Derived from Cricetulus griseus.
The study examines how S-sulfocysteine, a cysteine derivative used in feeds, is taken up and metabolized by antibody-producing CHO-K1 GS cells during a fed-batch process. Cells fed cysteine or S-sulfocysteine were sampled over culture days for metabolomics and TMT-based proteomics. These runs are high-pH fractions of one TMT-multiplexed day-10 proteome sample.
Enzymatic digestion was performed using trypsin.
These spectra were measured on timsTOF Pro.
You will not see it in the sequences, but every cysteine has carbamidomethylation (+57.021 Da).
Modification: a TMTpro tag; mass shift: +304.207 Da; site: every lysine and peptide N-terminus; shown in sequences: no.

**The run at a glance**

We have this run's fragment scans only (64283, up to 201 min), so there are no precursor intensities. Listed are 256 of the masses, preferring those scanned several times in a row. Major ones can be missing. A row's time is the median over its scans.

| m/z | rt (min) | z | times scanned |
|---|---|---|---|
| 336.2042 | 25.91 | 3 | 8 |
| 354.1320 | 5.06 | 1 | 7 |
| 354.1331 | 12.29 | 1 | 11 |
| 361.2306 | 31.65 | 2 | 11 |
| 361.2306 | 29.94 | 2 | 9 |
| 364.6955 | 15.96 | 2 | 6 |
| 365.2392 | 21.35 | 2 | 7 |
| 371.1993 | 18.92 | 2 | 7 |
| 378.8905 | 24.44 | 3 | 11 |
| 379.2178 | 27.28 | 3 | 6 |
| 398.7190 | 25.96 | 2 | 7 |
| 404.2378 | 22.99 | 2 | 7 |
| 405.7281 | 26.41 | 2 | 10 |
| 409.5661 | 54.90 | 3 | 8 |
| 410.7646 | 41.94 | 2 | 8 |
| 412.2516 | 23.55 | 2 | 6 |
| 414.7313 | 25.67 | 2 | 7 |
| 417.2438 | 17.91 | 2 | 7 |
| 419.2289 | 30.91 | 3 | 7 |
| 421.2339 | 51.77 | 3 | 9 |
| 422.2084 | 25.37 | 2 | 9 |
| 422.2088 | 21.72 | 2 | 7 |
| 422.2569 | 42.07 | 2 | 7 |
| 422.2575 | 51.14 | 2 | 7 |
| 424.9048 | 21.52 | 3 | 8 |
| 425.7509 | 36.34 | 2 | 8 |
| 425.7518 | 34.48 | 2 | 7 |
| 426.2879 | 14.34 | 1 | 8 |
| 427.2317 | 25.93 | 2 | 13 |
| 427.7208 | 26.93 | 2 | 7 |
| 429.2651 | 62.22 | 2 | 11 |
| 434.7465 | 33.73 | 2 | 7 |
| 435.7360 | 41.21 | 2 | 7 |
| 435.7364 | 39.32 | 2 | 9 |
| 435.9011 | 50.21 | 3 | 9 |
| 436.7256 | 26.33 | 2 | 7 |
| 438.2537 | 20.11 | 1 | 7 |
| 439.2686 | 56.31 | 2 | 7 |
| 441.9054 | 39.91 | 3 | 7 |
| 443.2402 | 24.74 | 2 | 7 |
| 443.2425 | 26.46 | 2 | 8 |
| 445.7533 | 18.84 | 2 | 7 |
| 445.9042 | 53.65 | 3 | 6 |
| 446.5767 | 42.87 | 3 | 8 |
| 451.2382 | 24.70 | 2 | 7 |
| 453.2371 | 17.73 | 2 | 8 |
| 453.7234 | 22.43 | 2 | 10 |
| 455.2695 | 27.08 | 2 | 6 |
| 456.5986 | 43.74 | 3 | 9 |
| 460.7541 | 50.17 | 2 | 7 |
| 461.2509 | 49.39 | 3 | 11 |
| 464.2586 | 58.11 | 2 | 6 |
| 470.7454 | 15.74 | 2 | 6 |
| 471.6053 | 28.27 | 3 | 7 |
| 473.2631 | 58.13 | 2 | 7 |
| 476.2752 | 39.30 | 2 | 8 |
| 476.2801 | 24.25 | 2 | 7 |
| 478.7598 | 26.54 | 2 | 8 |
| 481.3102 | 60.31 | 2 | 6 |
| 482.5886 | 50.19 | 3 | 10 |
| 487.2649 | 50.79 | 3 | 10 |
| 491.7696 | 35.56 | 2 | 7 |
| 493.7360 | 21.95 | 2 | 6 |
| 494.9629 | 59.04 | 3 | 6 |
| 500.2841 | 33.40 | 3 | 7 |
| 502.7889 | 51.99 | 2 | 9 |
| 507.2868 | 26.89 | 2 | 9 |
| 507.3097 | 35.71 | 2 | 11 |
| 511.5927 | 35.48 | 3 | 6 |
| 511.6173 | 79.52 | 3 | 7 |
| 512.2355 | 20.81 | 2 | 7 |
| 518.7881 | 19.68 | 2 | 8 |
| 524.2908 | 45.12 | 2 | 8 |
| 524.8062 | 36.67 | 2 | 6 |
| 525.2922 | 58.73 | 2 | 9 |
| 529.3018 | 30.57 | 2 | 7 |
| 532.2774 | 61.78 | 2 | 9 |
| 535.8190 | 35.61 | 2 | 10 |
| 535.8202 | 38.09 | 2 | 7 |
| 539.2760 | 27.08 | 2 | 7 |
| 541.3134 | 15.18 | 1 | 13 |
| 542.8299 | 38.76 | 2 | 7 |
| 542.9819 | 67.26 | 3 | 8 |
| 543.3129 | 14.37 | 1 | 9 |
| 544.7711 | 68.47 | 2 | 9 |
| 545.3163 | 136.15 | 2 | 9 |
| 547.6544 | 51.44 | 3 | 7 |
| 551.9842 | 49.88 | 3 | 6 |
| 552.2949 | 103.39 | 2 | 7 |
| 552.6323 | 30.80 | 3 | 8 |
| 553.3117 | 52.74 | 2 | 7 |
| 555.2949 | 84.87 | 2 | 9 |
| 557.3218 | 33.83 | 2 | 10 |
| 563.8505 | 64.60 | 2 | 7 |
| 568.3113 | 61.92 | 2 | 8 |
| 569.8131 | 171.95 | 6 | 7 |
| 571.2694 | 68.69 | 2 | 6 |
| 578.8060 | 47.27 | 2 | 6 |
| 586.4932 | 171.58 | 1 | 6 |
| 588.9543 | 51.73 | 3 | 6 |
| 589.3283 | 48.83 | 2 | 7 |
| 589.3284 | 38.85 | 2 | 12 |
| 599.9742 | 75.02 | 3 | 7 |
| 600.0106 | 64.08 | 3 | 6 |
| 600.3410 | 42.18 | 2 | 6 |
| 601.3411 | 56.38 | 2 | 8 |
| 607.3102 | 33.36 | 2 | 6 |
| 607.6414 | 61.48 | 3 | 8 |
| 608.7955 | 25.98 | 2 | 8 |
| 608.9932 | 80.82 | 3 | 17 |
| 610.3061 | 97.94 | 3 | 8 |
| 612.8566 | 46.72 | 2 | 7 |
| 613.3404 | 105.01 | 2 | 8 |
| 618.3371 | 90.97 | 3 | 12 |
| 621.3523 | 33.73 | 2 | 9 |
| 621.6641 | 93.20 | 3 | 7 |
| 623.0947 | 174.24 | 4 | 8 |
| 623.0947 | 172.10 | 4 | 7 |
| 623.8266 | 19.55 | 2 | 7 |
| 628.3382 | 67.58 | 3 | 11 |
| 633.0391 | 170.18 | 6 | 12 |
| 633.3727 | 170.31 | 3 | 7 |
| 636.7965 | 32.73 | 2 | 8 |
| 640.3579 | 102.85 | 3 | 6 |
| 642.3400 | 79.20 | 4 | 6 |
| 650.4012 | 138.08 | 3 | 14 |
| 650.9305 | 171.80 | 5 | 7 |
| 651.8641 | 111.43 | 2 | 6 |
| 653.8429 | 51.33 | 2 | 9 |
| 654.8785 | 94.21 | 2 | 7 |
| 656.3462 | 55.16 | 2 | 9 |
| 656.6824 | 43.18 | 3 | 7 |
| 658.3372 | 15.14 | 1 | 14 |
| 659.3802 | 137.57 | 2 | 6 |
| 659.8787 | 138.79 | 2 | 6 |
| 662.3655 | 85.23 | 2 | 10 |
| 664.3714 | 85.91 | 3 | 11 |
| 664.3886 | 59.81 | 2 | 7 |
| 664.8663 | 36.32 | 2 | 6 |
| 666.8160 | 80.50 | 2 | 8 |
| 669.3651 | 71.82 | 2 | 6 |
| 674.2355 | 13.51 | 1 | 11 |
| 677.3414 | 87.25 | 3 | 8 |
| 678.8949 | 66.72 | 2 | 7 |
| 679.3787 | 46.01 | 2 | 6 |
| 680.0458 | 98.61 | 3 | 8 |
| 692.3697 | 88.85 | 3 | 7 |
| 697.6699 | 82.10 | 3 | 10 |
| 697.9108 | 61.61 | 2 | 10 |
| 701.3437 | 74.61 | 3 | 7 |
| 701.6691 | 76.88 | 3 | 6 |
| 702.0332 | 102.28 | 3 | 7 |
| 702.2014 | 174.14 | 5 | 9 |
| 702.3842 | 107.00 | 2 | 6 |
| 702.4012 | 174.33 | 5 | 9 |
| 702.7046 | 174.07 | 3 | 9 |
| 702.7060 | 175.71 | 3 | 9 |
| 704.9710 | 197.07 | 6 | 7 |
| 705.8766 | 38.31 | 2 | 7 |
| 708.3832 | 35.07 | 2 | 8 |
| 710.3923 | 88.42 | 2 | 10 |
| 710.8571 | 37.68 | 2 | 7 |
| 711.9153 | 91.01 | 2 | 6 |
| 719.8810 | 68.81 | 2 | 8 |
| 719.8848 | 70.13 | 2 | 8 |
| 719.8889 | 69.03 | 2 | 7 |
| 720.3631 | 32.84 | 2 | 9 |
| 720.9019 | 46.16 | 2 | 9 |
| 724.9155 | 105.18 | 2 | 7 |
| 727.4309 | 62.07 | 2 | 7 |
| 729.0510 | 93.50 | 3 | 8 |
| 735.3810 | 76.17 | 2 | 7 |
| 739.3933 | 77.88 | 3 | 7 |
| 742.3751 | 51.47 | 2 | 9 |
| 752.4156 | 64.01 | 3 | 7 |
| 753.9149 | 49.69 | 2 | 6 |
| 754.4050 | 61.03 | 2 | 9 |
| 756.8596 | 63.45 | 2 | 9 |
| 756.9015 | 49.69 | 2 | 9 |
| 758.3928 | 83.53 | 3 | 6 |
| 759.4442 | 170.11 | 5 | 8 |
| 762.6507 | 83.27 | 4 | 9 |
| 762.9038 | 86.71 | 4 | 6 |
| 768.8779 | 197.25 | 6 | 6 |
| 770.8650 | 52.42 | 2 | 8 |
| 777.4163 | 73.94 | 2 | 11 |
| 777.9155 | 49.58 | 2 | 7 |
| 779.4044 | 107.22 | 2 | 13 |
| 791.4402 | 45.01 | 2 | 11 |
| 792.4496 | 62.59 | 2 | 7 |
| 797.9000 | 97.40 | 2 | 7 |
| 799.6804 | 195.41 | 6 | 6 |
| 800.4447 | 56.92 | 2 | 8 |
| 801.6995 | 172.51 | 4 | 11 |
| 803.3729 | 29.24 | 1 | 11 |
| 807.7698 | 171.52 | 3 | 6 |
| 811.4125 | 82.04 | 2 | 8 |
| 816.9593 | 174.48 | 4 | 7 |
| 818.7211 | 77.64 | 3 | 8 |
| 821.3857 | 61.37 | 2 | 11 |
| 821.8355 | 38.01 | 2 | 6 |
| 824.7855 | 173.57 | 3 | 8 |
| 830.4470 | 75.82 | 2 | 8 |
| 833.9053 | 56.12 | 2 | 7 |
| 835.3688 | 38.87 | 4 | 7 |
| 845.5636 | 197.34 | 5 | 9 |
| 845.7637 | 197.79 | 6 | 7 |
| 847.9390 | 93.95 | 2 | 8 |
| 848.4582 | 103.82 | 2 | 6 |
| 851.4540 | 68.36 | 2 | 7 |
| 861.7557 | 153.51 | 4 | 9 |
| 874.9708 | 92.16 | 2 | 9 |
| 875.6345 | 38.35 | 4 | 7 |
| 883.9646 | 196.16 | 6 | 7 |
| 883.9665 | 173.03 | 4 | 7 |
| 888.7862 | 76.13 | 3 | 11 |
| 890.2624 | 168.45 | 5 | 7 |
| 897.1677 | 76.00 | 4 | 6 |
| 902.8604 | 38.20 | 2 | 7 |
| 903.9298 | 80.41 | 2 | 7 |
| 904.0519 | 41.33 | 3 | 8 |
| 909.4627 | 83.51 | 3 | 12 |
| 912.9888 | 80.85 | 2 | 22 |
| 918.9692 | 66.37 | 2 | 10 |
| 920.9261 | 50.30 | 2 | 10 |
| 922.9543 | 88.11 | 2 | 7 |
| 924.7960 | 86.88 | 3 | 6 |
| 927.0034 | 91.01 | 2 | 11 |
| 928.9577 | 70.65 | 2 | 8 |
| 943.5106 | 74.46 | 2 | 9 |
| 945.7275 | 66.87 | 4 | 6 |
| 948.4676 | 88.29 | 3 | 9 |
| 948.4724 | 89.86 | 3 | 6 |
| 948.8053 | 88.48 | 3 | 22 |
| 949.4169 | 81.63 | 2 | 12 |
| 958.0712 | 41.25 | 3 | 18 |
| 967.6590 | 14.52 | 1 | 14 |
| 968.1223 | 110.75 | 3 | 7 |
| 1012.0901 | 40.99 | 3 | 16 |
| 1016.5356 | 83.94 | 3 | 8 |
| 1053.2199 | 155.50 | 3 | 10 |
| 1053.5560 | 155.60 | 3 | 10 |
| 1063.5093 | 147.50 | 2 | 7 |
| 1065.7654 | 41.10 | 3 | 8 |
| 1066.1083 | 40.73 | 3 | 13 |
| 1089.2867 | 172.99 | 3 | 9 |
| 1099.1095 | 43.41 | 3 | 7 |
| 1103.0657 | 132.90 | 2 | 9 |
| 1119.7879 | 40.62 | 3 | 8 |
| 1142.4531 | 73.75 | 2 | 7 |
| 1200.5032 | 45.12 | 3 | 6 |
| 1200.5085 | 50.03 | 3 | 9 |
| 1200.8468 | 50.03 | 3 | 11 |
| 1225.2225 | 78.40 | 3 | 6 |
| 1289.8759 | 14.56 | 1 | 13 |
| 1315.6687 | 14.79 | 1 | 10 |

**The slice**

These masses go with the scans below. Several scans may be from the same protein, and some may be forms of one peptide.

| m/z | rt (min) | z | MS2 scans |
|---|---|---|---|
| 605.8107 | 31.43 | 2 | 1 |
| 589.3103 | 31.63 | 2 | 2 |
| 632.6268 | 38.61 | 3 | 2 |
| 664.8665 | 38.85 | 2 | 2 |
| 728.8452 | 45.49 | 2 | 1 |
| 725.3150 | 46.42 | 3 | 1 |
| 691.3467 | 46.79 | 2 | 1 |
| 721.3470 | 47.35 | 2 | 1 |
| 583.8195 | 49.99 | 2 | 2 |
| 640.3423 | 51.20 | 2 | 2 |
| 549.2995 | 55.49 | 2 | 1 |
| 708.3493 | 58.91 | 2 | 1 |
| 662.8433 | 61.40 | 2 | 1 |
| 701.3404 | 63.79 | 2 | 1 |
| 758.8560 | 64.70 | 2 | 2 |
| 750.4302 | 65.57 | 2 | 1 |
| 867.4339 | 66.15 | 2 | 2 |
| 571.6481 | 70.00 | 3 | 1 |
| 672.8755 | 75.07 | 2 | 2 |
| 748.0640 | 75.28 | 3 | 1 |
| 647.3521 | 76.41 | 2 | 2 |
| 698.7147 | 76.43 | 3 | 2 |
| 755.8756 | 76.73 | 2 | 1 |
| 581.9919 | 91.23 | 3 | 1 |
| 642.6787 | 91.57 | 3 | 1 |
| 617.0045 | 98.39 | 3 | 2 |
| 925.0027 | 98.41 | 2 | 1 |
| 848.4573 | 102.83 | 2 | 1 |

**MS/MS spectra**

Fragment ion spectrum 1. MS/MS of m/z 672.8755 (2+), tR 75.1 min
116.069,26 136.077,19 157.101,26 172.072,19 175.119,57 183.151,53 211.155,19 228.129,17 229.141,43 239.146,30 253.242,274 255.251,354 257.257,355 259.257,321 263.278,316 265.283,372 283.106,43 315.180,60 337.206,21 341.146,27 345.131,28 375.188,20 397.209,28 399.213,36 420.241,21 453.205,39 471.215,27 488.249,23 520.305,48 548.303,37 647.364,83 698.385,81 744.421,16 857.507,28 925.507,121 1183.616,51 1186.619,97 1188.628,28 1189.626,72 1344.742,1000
ID: DGAVPLPESR
ID confidence: 0.90
Not ruled out: none
Annotated peaks: y1 at 175.119; y4 at 488.249; y6 at 698.385; y9 at 925.507; b1 at 420.241; b3 at 548.303; b4 at 647.364; b5 at 744.421; b6 at 857.507; y4-NH3 at 471.215; a3 at 520.305; prec at 1344.742

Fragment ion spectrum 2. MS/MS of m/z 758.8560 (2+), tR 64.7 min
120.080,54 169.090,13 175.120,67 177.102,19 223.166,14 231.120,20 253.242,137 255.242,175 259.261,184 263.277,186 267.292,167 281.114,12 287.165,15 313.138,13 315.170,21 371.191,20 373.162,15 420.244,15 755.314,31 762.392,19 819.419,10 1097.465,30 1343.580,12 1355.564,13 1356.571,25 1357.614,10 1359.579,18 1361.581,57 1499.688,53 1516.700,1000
ID: DNVEGFSCER
ID confidence: 0.90
Not ruled out: none
Annotated peaks: y1 at 175.120; y6 at 755.314; y9 at 1097.465; b1 at 420.244; b4 at 762.392; b5 at 819.419; prec at 1516.700; immonium F at 120.080

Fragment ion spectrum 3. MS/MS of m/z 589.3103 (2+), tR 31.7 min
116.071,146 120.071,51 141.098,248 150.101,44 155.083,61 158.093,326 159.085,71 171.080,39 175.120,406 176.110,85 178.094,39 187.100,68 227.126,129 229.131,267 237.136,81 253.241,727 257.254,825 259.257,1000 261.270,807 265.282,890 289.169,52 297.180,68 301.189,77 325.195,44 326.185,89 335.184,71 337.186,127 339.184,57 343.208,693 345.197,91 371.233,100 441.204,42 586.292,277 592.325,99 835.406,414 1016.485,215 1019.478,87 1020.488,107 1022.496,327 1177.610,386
ID: ATDAGDPAR
ID confidence: 0.90
Not ruled out: none
Annotated peaks: y1 at 175.120; y3 at 343.208; y6 at 586.292; b3 at 592.325; b6 at 835.406; y1-NH3 at 158.093; y2-NH3 at 229.131; y3-H2O at 325.195; y3-NH3 at 326.185; y4-NH3 at 441.204; prec at 1177.610

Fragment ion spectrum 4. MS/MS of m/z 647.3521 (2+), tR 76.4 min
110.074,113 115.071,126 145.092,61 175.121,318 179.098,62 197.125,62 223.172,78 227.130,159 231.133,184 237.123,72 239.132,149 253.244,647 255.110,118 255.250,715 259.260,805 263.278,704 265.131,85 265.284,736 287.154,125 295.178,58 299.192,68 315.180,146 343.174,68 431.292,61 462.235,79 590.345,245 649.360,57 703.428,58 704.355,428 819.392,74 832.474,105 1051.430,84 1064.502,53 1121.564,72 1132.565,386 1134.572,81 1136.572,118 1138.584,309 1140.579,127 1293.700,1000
ID: VADLESEAR
ID confidence: 0.90
Not ruled out: none
Annotated peaks: y1 at 175.121; y4 at 462.235; y6 at 704.355; y7 at 819.392; b3 at 590.345; b4 at 703.428; b5 at 832.474; prec at 1293.700

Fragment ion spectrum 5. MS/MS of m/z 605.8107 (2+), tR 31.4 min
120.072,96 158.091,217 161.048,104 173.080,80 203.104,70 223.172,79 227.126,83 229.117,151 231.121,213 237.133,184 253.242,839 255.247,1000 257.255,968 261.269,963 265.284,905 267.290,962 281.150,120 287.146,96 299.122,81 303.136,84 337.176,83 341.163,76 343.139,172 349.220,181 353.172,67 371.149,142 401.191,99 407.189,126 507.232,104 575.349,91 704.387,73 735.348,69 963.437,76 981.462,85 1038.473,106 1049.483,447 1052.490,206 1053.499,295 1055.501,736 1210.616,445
ID: GNVETCAR
ID confidence: 0.90
Not ruled out: none
Annotated peaks: y4 at 507.232; y6 at 735.348; b3 at 575.349; b4 at 704.387; y1-NH3 at 158.091; prec at 1210.616

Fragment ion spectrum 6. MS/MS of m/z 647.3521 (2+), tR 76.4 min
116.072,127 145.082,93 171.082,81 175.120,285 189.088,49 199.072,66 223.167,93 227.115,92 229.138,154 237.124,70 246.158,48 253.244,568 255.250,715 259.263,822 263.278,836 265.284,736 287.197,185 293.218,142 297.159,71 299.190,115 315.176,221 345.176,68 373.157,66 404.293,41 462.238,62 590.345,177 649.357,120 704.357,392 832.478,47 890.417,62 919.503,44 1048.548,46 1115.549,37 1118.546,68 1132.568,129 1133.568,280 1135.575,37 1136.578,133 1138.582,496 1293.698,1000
Same precursor as scan 4 and at about the same time. Shared peaks include scan 4's b3, b5, y1, y4 and y6.
ID: VADLESEAR
ID confidence: 0.90
Not ruled out: none
Annotated peaks: y1 at 175.120; y2 at 246.158; y4 at 462.238; y6 at 704.357; y8 at 890.417; b3 at 590.345; b5 at 832.478; b6 at 919.503; b7 at 1048.548; prec at 1293.698

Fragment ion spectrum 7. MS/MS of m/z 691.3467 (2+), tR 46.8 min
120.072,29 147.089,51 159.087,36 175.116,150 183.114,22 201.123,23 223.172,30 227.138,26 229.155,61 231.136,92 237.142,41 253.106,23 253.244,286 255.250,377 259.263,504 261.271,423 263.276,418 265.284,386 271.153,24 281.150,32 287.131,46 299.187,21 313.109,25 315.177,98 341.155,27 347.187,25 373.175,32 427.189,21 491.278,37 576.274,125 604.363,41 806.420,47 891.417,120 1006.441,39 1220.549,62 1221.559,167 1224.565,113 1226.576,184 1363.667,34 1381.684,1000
ID: ADLSDNESAR
ID confidence: 0.90
Not ruled out: none
Annotated peaks: y1 at 175.116; y5 at 576.274; y8 at 891.417; y9 at 1006.441; b2 at 491.278; b3 at 604.363; b5 at 806.420; y3-H2O at 315.177; prec at 1381.684

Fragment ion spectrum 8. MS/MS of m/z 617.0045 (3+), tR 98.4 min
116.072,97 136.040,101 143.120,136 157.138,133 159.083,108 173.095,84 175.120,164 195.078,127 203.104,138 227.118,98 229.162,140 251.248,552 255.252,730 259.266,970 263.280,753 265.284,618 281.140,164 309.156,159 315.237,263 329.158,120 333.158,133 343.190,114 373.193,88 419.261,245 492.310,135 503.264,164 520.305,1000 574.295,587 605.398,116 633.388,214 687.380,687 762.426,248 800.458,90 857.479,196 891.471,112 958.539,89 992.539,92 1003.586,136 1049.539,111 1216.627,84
ID: NTIEETGILAEQAR
ID confidence: 0.99
Not ruled out: none
Annotated peaks: y1 at 175.120; y4 at 503.264; y5 at 574.295; y6 at 687.380; y7 at 800.458; y8 at 857.479; y9 at 958.539; y11 at 1216.627; b1 at 419.261; b2 at 520.305; b3 at 633.388; b4 at 762.426; b5 at 891.471; b6 at 992.539; b7 at 1049.539; a2 at 492.310; a3 at 605.398

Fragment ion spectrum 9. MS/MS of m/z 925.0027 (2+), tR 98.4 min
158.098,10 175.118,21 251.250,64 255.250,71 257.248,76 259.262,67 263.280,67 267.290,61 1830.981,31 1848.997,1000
ID: NTIEETGILAEQAR
ID confidence: 0.60
Not ruled out: none
Annotated peaks: y1 at 175.118; prec at 1848.997

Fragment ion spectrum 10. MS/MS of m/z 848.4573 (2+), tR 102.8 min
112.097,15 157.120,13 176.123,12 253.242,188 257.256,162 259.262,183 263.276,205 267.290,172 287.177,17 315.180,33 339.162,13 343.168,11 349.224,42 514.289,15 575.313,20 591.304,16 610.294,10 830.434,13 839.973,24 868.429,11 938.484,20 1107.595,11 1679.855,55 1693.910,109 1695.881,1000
ID: no confident match

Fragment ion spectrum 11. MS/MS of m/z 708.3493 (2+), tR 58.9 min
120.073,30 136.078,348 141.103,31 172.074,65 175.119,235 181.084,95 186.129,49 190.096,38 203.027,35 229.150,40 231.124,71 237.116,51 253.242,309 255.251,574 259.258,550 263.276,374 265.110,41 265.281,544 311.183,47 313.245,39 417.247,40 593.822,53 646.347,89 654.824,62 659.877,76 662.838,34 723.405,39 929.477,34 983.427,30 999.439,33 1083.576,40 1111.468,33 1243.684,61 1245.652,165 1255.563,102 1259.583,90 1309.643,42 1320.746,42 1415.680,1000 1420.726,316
ID: GAYQCDLER
ID confidence: 0.30
Not ruled out: none
Annotated peaks: y1 at 175.119; y3 at 417.247; y7 at 983.427; b6 at 999.439; immonium Y at 136.078

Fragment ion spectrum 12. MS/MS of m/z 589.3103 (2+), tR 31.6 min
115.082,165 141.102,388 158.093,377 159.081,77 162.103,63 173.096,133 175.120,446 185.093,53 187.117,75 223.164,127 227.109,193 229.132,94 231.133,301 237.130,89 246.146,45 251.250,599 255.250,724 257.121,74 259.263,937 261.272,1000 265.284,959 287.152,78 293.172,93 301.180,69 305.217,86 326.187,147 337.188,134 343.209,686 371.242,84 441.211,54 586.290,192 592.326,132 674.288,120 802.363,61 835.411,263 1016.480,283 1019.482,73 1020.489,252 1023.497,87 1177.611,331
The same precursor as scan 3 and at about the same time. The peaks in common include scan 3's b3, b6, y1, y3 and y6.
ID: ATDAGDPAR
ID confidence: 0.99
Not ruled out: none
Annotated peaks: y1 at 175.120; y3 at 343.209; y6 at 586.290; y8 at 802.363; b3 at 592.326; b6 at 835.411; y1-NH3 at 158.093; y2-NH3 at 229.132; y3-NH3 at 326.187; y4-NH3 at 441.211; prec at 1177.611; cleaved tag at 305.217

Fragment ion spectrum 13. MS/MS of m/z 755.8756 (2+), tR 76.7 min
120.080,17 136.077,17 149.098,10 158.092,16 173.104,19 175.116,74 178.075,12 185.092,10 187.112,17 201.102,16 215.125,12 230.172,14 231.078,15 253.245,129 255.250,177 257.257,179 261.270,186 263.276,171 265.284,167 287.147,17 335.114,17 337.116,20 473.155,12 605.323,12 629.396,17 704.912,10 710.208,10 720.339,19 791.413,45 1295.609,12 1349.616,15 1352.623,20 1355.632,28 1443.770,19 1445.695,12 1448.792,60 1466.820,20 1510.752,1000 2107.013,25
ID: ANDDLTECIR
ID confidence: 0.90
Not ruled out: none
Annotated peaks: y1 at 175.116; y6 at 791.413; b3 at 605.323; b4 at 720.339; y1-NH3 at 158.092; prec at 1510.752

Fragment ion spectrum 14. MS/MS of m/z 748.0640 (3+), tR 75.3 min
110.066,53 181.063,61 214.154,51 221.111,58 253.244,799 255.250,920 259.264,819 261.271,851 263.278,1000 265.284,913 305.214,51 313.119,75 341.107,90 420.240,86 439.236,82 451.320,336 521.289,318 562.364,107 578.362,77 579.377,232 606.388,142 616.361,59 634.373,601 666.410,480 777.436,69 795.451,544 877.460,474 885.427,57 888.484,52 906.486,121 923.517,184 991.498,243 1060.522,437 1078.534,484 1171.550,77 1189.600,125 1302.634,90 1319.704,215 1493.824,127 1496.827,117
ID: DTLNENSQLQESQK
ID confidence: 0.99
Not ruled out: none
Annotated peaks: y1 at 451.320; y2 at 579.377; y3 at 666.410; y4 at 795.451; y5 at 923.517; b1 at 420.240; b2 at 521.289; b3 at 634.373; b5 at 877.460; b6 at 991.498; b7 at 1078.534; y4-H2O at 777.436; y5-NH3 at 906.486; b3-H2O at 616.361; b7-H2O at 1060.522; b9-NH3 at 1302.634; cleaved tag at 305.214

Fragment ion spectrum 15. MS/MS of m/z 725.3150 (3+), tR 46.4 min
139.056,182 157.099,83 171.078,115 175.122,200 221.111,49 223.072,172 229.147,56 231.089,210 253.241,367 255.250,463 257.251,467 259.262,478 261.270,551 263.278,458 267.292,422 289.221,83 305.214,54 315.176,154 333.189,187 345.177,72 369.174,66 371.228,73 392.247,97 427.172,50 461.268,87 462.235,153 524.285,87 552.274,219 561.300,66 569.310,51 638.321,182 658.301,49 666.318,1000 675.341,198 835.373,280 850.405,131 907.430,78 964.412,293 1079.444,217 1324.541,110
ID: SCNPSGSTDECNVETGR
ID confidence: 0.99
Not ruled out: none
Annotated peaks: y1 at 175.122; y3 at 333.189; y4 at 462.235; y5 at 561.300; y6 at 675.341; y7 at 835.373; y8 at 964.412; y9 at 1079.444; y12 at 1324.541; b1 at 392.247; b2 at 552.274; b3 at 666.318; b5 at 850.405; b6 at 907.430; y3-H2O at 315.176; a2 at 524.285; a3 at 638.321; cleaved tag at 305.214

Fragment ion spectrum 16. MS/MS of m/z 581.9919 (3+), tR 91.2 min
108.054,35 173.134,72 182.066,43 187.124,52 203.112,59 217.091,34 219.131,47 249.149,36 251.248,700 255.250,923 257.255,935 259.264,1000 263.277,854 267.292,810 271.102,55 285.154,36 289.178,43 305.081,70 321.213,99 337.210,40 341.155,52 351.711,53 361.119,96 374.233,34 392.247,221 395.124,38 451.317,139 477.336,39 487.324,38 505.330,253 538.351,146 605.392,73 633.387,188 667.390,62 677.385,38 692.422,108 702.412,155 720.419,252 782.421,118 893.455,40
ID: SIQSLEDESK
ID confidence: 0.99
Not ruled out: none
Annotated peaks: y1 at 451.317; y2 at 538.351; y3 at 667.390; y4 at 782.421; b1 at 392.247; b2 at 505.330; b3 at 633.387; b4 at 720.419; y5-H2O at 893.455; b2-H2O at 487.324; b4-H2O at 702.412; a2 at 477.336; a3 at 605.392; a4 at 692.422

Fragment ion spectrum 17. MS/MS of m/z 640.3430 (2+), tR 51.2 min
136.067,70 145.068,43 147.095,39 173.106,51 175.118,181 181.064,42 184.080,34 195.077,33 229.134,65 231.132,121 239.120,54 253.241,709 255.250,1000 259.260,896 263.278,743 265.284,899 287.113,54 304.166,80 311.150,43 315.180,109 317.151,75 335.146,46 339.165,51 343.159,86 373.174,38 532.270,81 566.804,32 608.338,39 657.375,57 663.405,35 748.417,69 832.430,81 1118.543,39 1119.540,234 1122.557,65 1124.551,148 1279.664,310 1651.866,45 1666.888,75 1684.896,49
ID: TVQDVEER
ID confidence: 0.90
Not ruled out: none
Annotated peaks: y1 at 175.118; y2 at 304.166; y4 at 532.270; b4 at 748.417

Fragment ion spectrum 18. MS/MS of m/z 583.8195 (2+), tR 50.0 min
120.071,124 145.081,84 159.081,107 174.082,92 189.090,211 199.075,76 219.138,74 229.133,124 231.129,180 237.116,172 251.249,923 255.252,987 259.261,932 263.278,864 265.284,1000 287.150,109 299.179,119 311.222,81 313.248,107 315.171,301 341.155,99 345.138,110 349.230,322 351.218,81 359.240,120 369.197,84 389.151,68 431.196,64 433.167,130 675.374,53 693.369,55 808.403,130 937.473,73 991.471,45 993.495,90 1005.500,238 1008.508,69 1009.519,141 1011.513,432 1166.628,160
ID: ASETDALR
ID confidence: 0.90
Not ruled out: none
Annotated peaks: y3 at 359.240; b4 at 693.369; b5 at 808.403; b4-H2O at 675.374; prec at 1166.628

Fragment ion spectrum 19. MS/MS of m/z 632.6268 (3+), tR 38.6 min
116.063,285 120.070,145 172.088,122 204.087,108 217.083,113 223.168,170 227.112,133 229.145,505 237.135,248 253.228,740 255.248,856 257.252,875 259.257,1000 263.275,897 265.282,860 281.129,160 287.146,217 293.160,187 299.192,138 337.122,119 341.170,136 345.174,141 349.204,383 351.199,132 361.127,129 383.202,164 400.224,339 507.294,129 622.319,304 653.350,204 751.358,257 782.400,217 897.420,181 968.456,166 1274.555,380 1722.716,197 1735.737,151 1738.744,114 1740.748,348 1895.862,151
ID: AMDECADEGGRPQR
ID confidence: 0.85
Not ruled out: none
Annotated peaks: y3 at 400.224; y11 at 1274.555; b2 at 507.294; b3 at 622.319; b4 at 751.358; y3-NH3 at 383.202; y6-NH3 at 653.350; y7-NH3 at 782.400; y8-NH3 at 897.420; y9-NH3 at 968.456; prec at 1895.862

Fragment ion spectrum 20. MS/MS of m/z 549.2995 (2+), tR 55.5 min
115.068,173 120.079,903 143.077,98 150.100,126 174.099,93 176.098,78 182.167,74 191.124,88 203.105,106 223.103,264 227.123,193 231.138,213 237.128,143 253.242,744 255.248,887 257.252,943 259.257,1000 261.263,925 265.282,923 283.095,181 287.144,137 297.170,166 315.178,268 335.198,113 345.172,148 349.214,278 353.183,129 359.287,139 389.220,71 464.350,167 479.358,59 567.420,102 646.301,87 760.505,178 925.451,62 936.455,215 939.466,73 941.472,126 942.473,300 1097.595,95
ID: FAAEEAR
ID confidence: 0.60
Not ruled out: none
Annotated peaks: prec at 1097.595; immonium F at 120.079

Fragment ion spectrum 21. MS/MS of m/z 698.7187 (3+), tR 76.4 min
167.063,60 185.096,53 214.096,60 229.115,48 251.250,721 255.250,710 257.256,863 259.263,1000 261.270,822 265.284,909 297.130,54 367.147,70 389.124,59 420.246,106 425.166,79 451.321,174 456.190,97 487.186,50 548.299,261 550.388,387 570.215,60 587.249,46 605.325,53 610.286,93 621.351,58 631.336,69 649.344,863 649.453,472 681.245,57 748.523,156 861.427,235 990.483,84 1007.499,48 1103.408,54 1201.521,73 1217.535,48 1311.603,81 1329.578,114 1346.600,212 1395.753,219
ID: DQTPDENNQVVVK
ID confidence: 0.99
Not ruled out: none
Annotated peaks: y1 at 451.321; y2 at 550.388; y3 at 649.453; y4 at 748.523; b1 at 420.246; b2 at 548.299; b3 at 649.344; b5 at 861.427; b6 at 990.483; b9 at 1346.600; b3-H2O at 631.336; b8-NH3 at 1201.521; b9-NH3 at 1329.578; a3 at 621.351; int PDENN at 570.215

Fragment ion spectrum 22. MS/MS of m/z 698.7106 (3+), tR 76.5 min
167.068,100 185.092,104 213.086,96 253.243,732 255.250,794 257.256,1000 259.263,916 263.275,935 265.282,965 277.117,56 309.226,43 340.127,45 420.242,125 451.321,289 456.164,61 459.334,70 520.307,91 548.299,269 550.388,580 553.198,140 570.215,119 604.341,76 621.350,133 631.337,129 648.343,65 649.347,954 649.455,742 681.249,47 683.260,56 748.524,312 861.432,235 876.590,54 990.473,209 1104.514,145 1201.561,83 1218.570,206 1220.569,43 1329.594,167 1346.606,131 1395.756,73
Same precursor as scan 21 and at about the same time. Recurring here: that scan's b3, b5, b6, b9, y1, y2, y3 and y4.
ID: DQTPDENNQVVVK
ID confidence: 0.99
Not ruled out: none
Annotated peaks: y1 at 451.321; y2 at 550.388; y3 at 649.455; y4 at 748.524; y5 at 876.590; b1 at 420.242; b2 at 548.299; b3 at 649.347; b5 at 861.432; b6 at 990.473; b7 at 1104.514; b8 at 1218.570; b9 at 1346.606; b3-H2O at 631.337; b9-NH3 at 1329.594; a2 at 520.307; a3 at 621.350; int PD-CO at 185.092; int PD at 213.086; int PDENN at 570.215

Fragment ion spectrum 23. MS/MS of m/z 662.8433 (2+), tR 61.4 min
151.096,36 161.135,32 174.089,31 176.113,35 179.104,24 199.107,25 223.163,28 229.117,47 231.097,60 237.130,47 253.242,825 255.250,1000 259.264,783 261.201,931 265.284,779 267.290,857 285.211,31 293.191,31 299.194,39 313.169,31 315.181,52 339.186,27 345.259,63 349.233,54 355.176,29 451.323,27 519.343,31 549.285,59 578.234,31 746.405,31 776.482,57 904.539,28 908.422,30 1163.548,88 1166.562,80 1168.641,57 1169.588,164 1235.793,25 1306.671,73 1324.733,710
ID: LTVEENCR
ID confidence: 0.90
Not ruled out: none
Annotated peaks: y4 at 578.234; b2 at 519.343

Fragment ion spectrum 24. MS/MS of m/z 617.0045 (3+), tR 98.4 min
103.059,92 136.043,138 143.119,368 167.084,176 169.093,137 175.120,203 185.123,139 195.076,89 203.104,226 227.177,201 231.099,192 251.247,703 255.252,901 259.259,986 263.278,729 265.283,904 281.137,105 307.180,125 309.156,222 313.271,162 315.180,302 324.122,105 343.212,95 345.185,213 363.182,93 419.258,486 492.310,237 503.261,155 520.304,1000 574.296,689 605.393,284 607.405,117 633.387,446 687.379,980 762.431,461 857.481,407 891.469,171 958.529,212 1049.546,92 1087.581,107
Same precursor as scan 8 and at about the same time. Recurring here: that scan's b5, b7, y1, y4, y5, y6, y8 and y9.
ID: NTIEETGILAEQAR
ID confidence: 0.99
Not ruled out: none
Annotated peaks: y1 at 175.120; y4 at 503.261; y5 at 574.296; y6 at 687.379; y8 at 857.481; y9 at 958.529; y10 at 1087.581; b1 at 419.258; b2 at 520.304; b3 at 633.387; b4 at 762.431; b5 at 891.469; b7 at 1049.546; a2 at 492.310; a3 at 605.393; int ET-CO at 203.104; int IL at 227.177; int ET at 231.099

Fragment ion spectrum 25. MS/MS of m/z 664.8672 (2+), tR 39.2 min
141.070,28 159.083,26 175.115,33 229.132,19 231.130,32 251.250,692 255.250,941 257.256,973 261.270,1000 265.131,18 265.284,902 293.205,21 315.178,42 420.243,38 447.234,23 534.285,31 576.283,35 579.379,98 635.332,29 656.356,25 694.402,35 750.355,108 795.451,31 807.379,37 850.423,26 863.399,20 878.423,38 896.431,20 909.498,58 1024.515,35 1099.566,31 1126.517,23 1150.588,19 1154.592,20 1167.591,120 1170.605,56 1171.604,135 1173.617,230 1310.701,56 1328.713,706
ID: DNTDGAK
ID confidence: 0.90
Not ruled out: none
Annotated peaks: y3 at 579.379; y4 at 694.402; y5 at 795.451; y6 at 909.498; b1 at 420.243; b2 at 534.285; b3 at 635.332; b4 at 750.355; b5 at 807.379; b6 at 878.423; a6 at 850.423; prec-NH3 2+ at 656.356

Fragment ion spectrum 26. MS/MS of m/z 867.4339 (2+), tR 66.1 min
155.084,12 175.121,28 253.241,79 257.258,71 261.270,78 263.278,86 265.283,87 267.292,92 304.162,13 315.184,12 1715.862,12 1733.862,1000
ID: SGPPSGDVNSLDER
ID confidence: 0.60
Not ruled out: none
Annotated peaks: y1 at 175.121; y2 at 304.162; prec at 1733.862

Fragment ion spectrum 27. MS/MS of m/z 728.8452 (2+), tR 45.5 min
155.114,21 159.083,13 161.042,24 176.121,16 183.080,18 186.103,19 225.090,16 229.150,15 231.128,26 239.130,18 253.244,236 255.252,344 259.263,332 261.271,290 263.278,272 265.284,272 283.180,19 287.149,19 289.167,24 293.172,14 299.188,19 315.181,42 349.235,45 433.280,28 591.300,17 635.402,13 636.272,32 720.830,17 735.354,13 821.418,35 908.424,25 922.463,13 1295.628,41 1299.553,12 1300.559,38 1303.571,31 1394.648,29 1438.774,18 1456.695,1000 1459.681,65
ID: QCIDECTAR
ID confidence: 0.90
Not ruled out: none
Annotated peaks: y5 at 636.272; b1 at 433.280; b4 at 821.418

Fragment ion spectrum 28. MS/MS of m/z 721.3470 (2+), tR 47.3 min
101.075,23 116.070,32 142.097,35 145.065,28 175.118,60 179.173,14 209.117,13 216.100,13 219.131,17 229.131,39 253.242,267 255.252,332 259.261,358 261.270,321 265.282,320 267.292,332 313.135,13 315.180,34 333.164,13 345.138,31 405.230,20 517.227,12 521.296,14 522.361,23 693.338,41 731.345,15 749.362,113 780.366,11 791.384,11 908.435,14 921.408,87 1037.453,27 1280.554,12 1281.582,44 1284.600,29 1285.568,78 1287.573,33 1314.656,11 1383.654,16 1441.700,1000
ID: TDGDSQEMVR
ID confidence: 0.90
Not ruled out: none
Annotated peaks: y1 at 175.118; y3 at 405.230; y6 at 749.362; y8 at 921.408; b2 at 521.296; b4 at 693.338; b5 at 780.366; b6 at 908.435; b7 at 1037.453; y6-H2O at 731.345; prec at 1441.700

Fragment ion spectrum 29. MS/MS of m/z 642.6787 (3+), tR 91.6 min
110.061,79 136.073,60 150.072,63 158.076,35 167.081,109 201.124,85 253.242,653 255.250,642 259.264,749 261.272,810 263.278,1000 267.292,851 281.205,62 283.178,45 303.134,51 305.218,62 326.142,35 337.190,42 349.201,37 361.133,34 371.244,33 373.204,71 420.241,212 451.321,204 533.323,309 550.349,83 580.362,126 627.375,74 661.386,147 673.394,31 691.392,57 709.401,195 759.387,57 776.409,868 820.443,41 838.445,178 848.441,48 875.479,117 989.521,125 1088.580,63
ID: DIQDVNVEEEK
ID confidence: 0.99
Not ruled out: none
Annotated peaks: y1 at 451.321; y2 at 580.362; y3 at 709.401; y4 at 838.445; b1 at 420.241; b2 at 533.323; b3 at 661.386; b4 at 776.409; b5 at 875.479; b6 at 989.521; b7 at 1088.580; y3-H2O at 691.392; y4-H2O at 820.443; b4-NH3 at 759.387

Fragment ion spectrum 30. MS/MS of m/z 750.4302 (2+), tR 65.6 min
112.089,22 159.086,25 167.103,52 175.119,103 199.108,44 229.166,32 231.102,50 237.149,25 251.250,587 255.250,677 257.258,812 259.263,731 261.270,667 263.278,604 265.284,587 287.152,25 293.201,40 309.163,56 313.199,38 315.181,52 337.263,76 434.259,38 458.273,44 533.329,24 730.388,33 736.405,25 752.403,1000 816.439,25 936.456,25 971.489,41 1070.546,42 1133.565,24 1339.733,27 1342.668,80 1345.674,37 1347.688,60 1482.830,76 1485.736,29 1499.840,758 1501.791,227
ID: SNTEEALK
ID confidence: 0.55
Not ruled out: none
Annotated peaks: b6 at 936.456

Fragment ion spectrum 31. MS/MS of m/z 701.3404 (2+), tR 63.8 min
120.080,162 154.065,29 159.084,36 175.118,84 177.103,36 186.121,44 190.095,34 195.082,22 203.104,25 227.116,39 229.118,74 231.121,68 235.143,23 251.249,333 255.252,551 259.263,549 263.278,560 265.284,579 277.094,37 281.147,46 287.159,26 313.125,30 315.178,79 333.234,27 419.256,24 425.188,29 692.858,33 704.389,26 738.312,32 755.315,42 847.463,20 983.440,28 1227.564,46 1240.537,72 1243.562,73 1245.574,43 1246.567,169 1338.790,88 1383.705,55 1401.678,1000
Against scan 2, this peptide measures about 115.03 Da lighter. The peaks in common include scan 2's y1 and y6. Moved by the same mass: that scan's b5 to 704.389 (b4 here).
ID: NVEGFSCER
ID confidence: 0.65
Not ruled out: none
Annotated peaks: y1 at 175.118; y6 at 755.315; b1 at 419.256; b4 at 704.389; b8 at 1227.564; prec at 1401.678; immonium F at 120.080

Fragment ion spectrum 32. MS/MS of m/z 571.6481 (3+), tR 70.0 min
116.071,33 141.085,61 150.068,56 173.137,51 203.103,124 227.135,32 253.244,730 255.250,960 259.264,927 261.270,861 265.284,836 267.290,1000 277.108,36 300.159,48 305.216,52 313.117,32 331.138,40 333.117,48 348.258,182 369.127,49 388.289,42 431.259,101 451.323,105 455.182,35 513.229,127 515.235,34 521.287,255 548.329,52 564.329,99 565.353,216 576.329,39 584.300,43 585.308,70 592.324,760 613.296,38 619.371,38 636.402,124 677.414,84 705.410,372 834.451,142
ID: SEALENEANK
ID confidence: 0.99
Not ruled out: none
Annotated peaks: y1 at 451.323; y3 at 636.402; b2 at 521.287; b3 at 592.324; b4 at 705.410; b5 at 834.451; y2-NH3 at 548.329; y3-NH3 at 619.371; a3 at 564.329; a4 at 677.414; cleaved tag at 305.216

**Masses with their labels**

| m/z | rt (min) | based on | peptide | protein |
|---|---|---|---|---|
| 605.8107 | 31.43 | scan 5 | GNVETCAR | Igf2bp3 |
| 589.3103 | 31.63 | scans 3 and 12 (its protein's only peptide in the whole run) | ATDAGDPAR | DUF4706 domain-containing protein (A0A061IGY6) (rests on one peptide) |
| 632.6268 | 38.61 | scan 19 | AMDECADEGGRPQR | Lamc1 |
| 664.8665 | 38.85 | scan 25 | DNTDGAK | Lamc1 |
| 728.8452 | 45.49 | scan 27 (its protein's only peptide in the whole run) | QCIDECTAR | Lyrm1 (rests on one peptide) |
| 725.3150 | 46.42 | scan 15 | SCNPSGSTDECNVETGR | Lamc1 |
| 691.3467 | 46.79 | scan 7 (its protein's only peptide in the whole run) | ADLSDNESAR | Protein FAM83A isoform X2 (A0A9J7GJK6) (rests on one peptide) |
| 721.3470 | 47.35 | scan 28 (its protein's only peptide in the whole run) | TDGDSQEMVR | Ikbkb (rests on one peptide) |
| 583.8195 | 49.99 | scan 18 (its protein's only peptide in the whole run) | ASETDALR | Eif4g3 (rests on one peptide) |
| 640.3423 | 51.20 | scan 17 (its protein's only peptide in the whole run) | TVQDVEER | Sos2 (rests on one peptide) |
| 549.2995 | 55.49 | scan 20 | FAAEEAR (uncertain) | Wdr36, if the peptide is right |
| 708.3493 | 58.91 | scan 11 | GAYQCDLER (only a guess) | A-kinase anchor protein 13 (A0A061I9C6), if the peptide is right |
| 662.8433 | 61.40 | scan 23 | LTVEENCR | Melanoma inhibitory activity protein 2 (A0A9J7JU02) |
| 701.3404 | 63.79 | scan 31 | NVEGFSCER (uncertain) | Lamc1, if the peptide is right |
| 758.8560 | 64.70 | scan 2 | DNVEGFSCER | Lamc1 |
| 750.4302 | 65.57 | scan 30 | SNTEEALK (uncertain) | A-kinase anchor protein 13 (A0A061I9C6), if the peptide is right |
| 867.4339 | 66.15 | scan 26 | SGPPSGDVNSLDER (uncertain) | A-kinase anchor protein 13 (A0A061I9C6), if the peptide is right |
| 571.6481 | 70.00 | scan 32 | SEALENEANK | Lamc1 |
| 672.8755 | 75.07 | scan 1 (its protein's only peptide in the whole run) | DGAVPLPESR | Kctd10 (rests on one peptide) |
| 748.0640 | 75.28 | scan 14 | DTLNENSQLQESQK | Melanoma inhibitory activity protein 2 (A0A9J7JU02) |
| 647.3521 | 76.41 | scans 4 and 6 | VADLESEAR | Lamc1 |
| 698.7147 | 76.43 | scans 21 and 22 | DQTPDENNQVVVK | Igf2bp3 |
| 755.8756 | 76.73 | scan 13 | ANDDLTECIR | Melanoma inhibitory activity protein 2 (A0A9J7JU02) |
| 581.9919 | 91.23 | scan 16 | SIQSLEDESK | Melanoma inhibitory activity protein 2 (A0A9J7JU02) |
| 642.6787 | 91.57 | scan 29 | DIQDVNVEEEK | Essential for reactive oxygen species protein (G3GXF0) |
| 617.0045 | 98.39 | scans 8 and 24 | NTIEETGILAEQAR | Lamc1 |
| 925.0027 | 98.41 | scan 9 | NTIEETGILAEQAR (uncertain) | Lamc1, if the peptide is right |
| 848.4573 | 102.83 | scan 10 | not assigned | - |

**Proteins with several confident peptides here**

- Scans 2, 4, 6, 8, 15, 19, 24, 25 and 32: 7 peptides of Laminin subunit gamma-1 (Lamc1, A0A8C2LYC0). These scans cover residues 34-47, 370-376, 444-460, 465-474, 1120-1133, 1277-1286 and 1556-1564 of its 1607 residues. Scans 9 and 31 may belong here too.
- Scans 5, 21 and 22: 2 peptides of Insulin-like growth factor 2 mRNA binding protein 3 (Igf2bp3, A0A8C2M2G3). These scans cover residues 331-338 and 526-538 of its 579 residues.
- Scans 13, 14, 16 and 23: 4 peptides of Melanoma inhibitory activity protein 2 (LOC100768570, A0A9J7JU02). These scans cover residues 780-789, 818-831, 954-963 and 1008-1015 of its 1371 residues.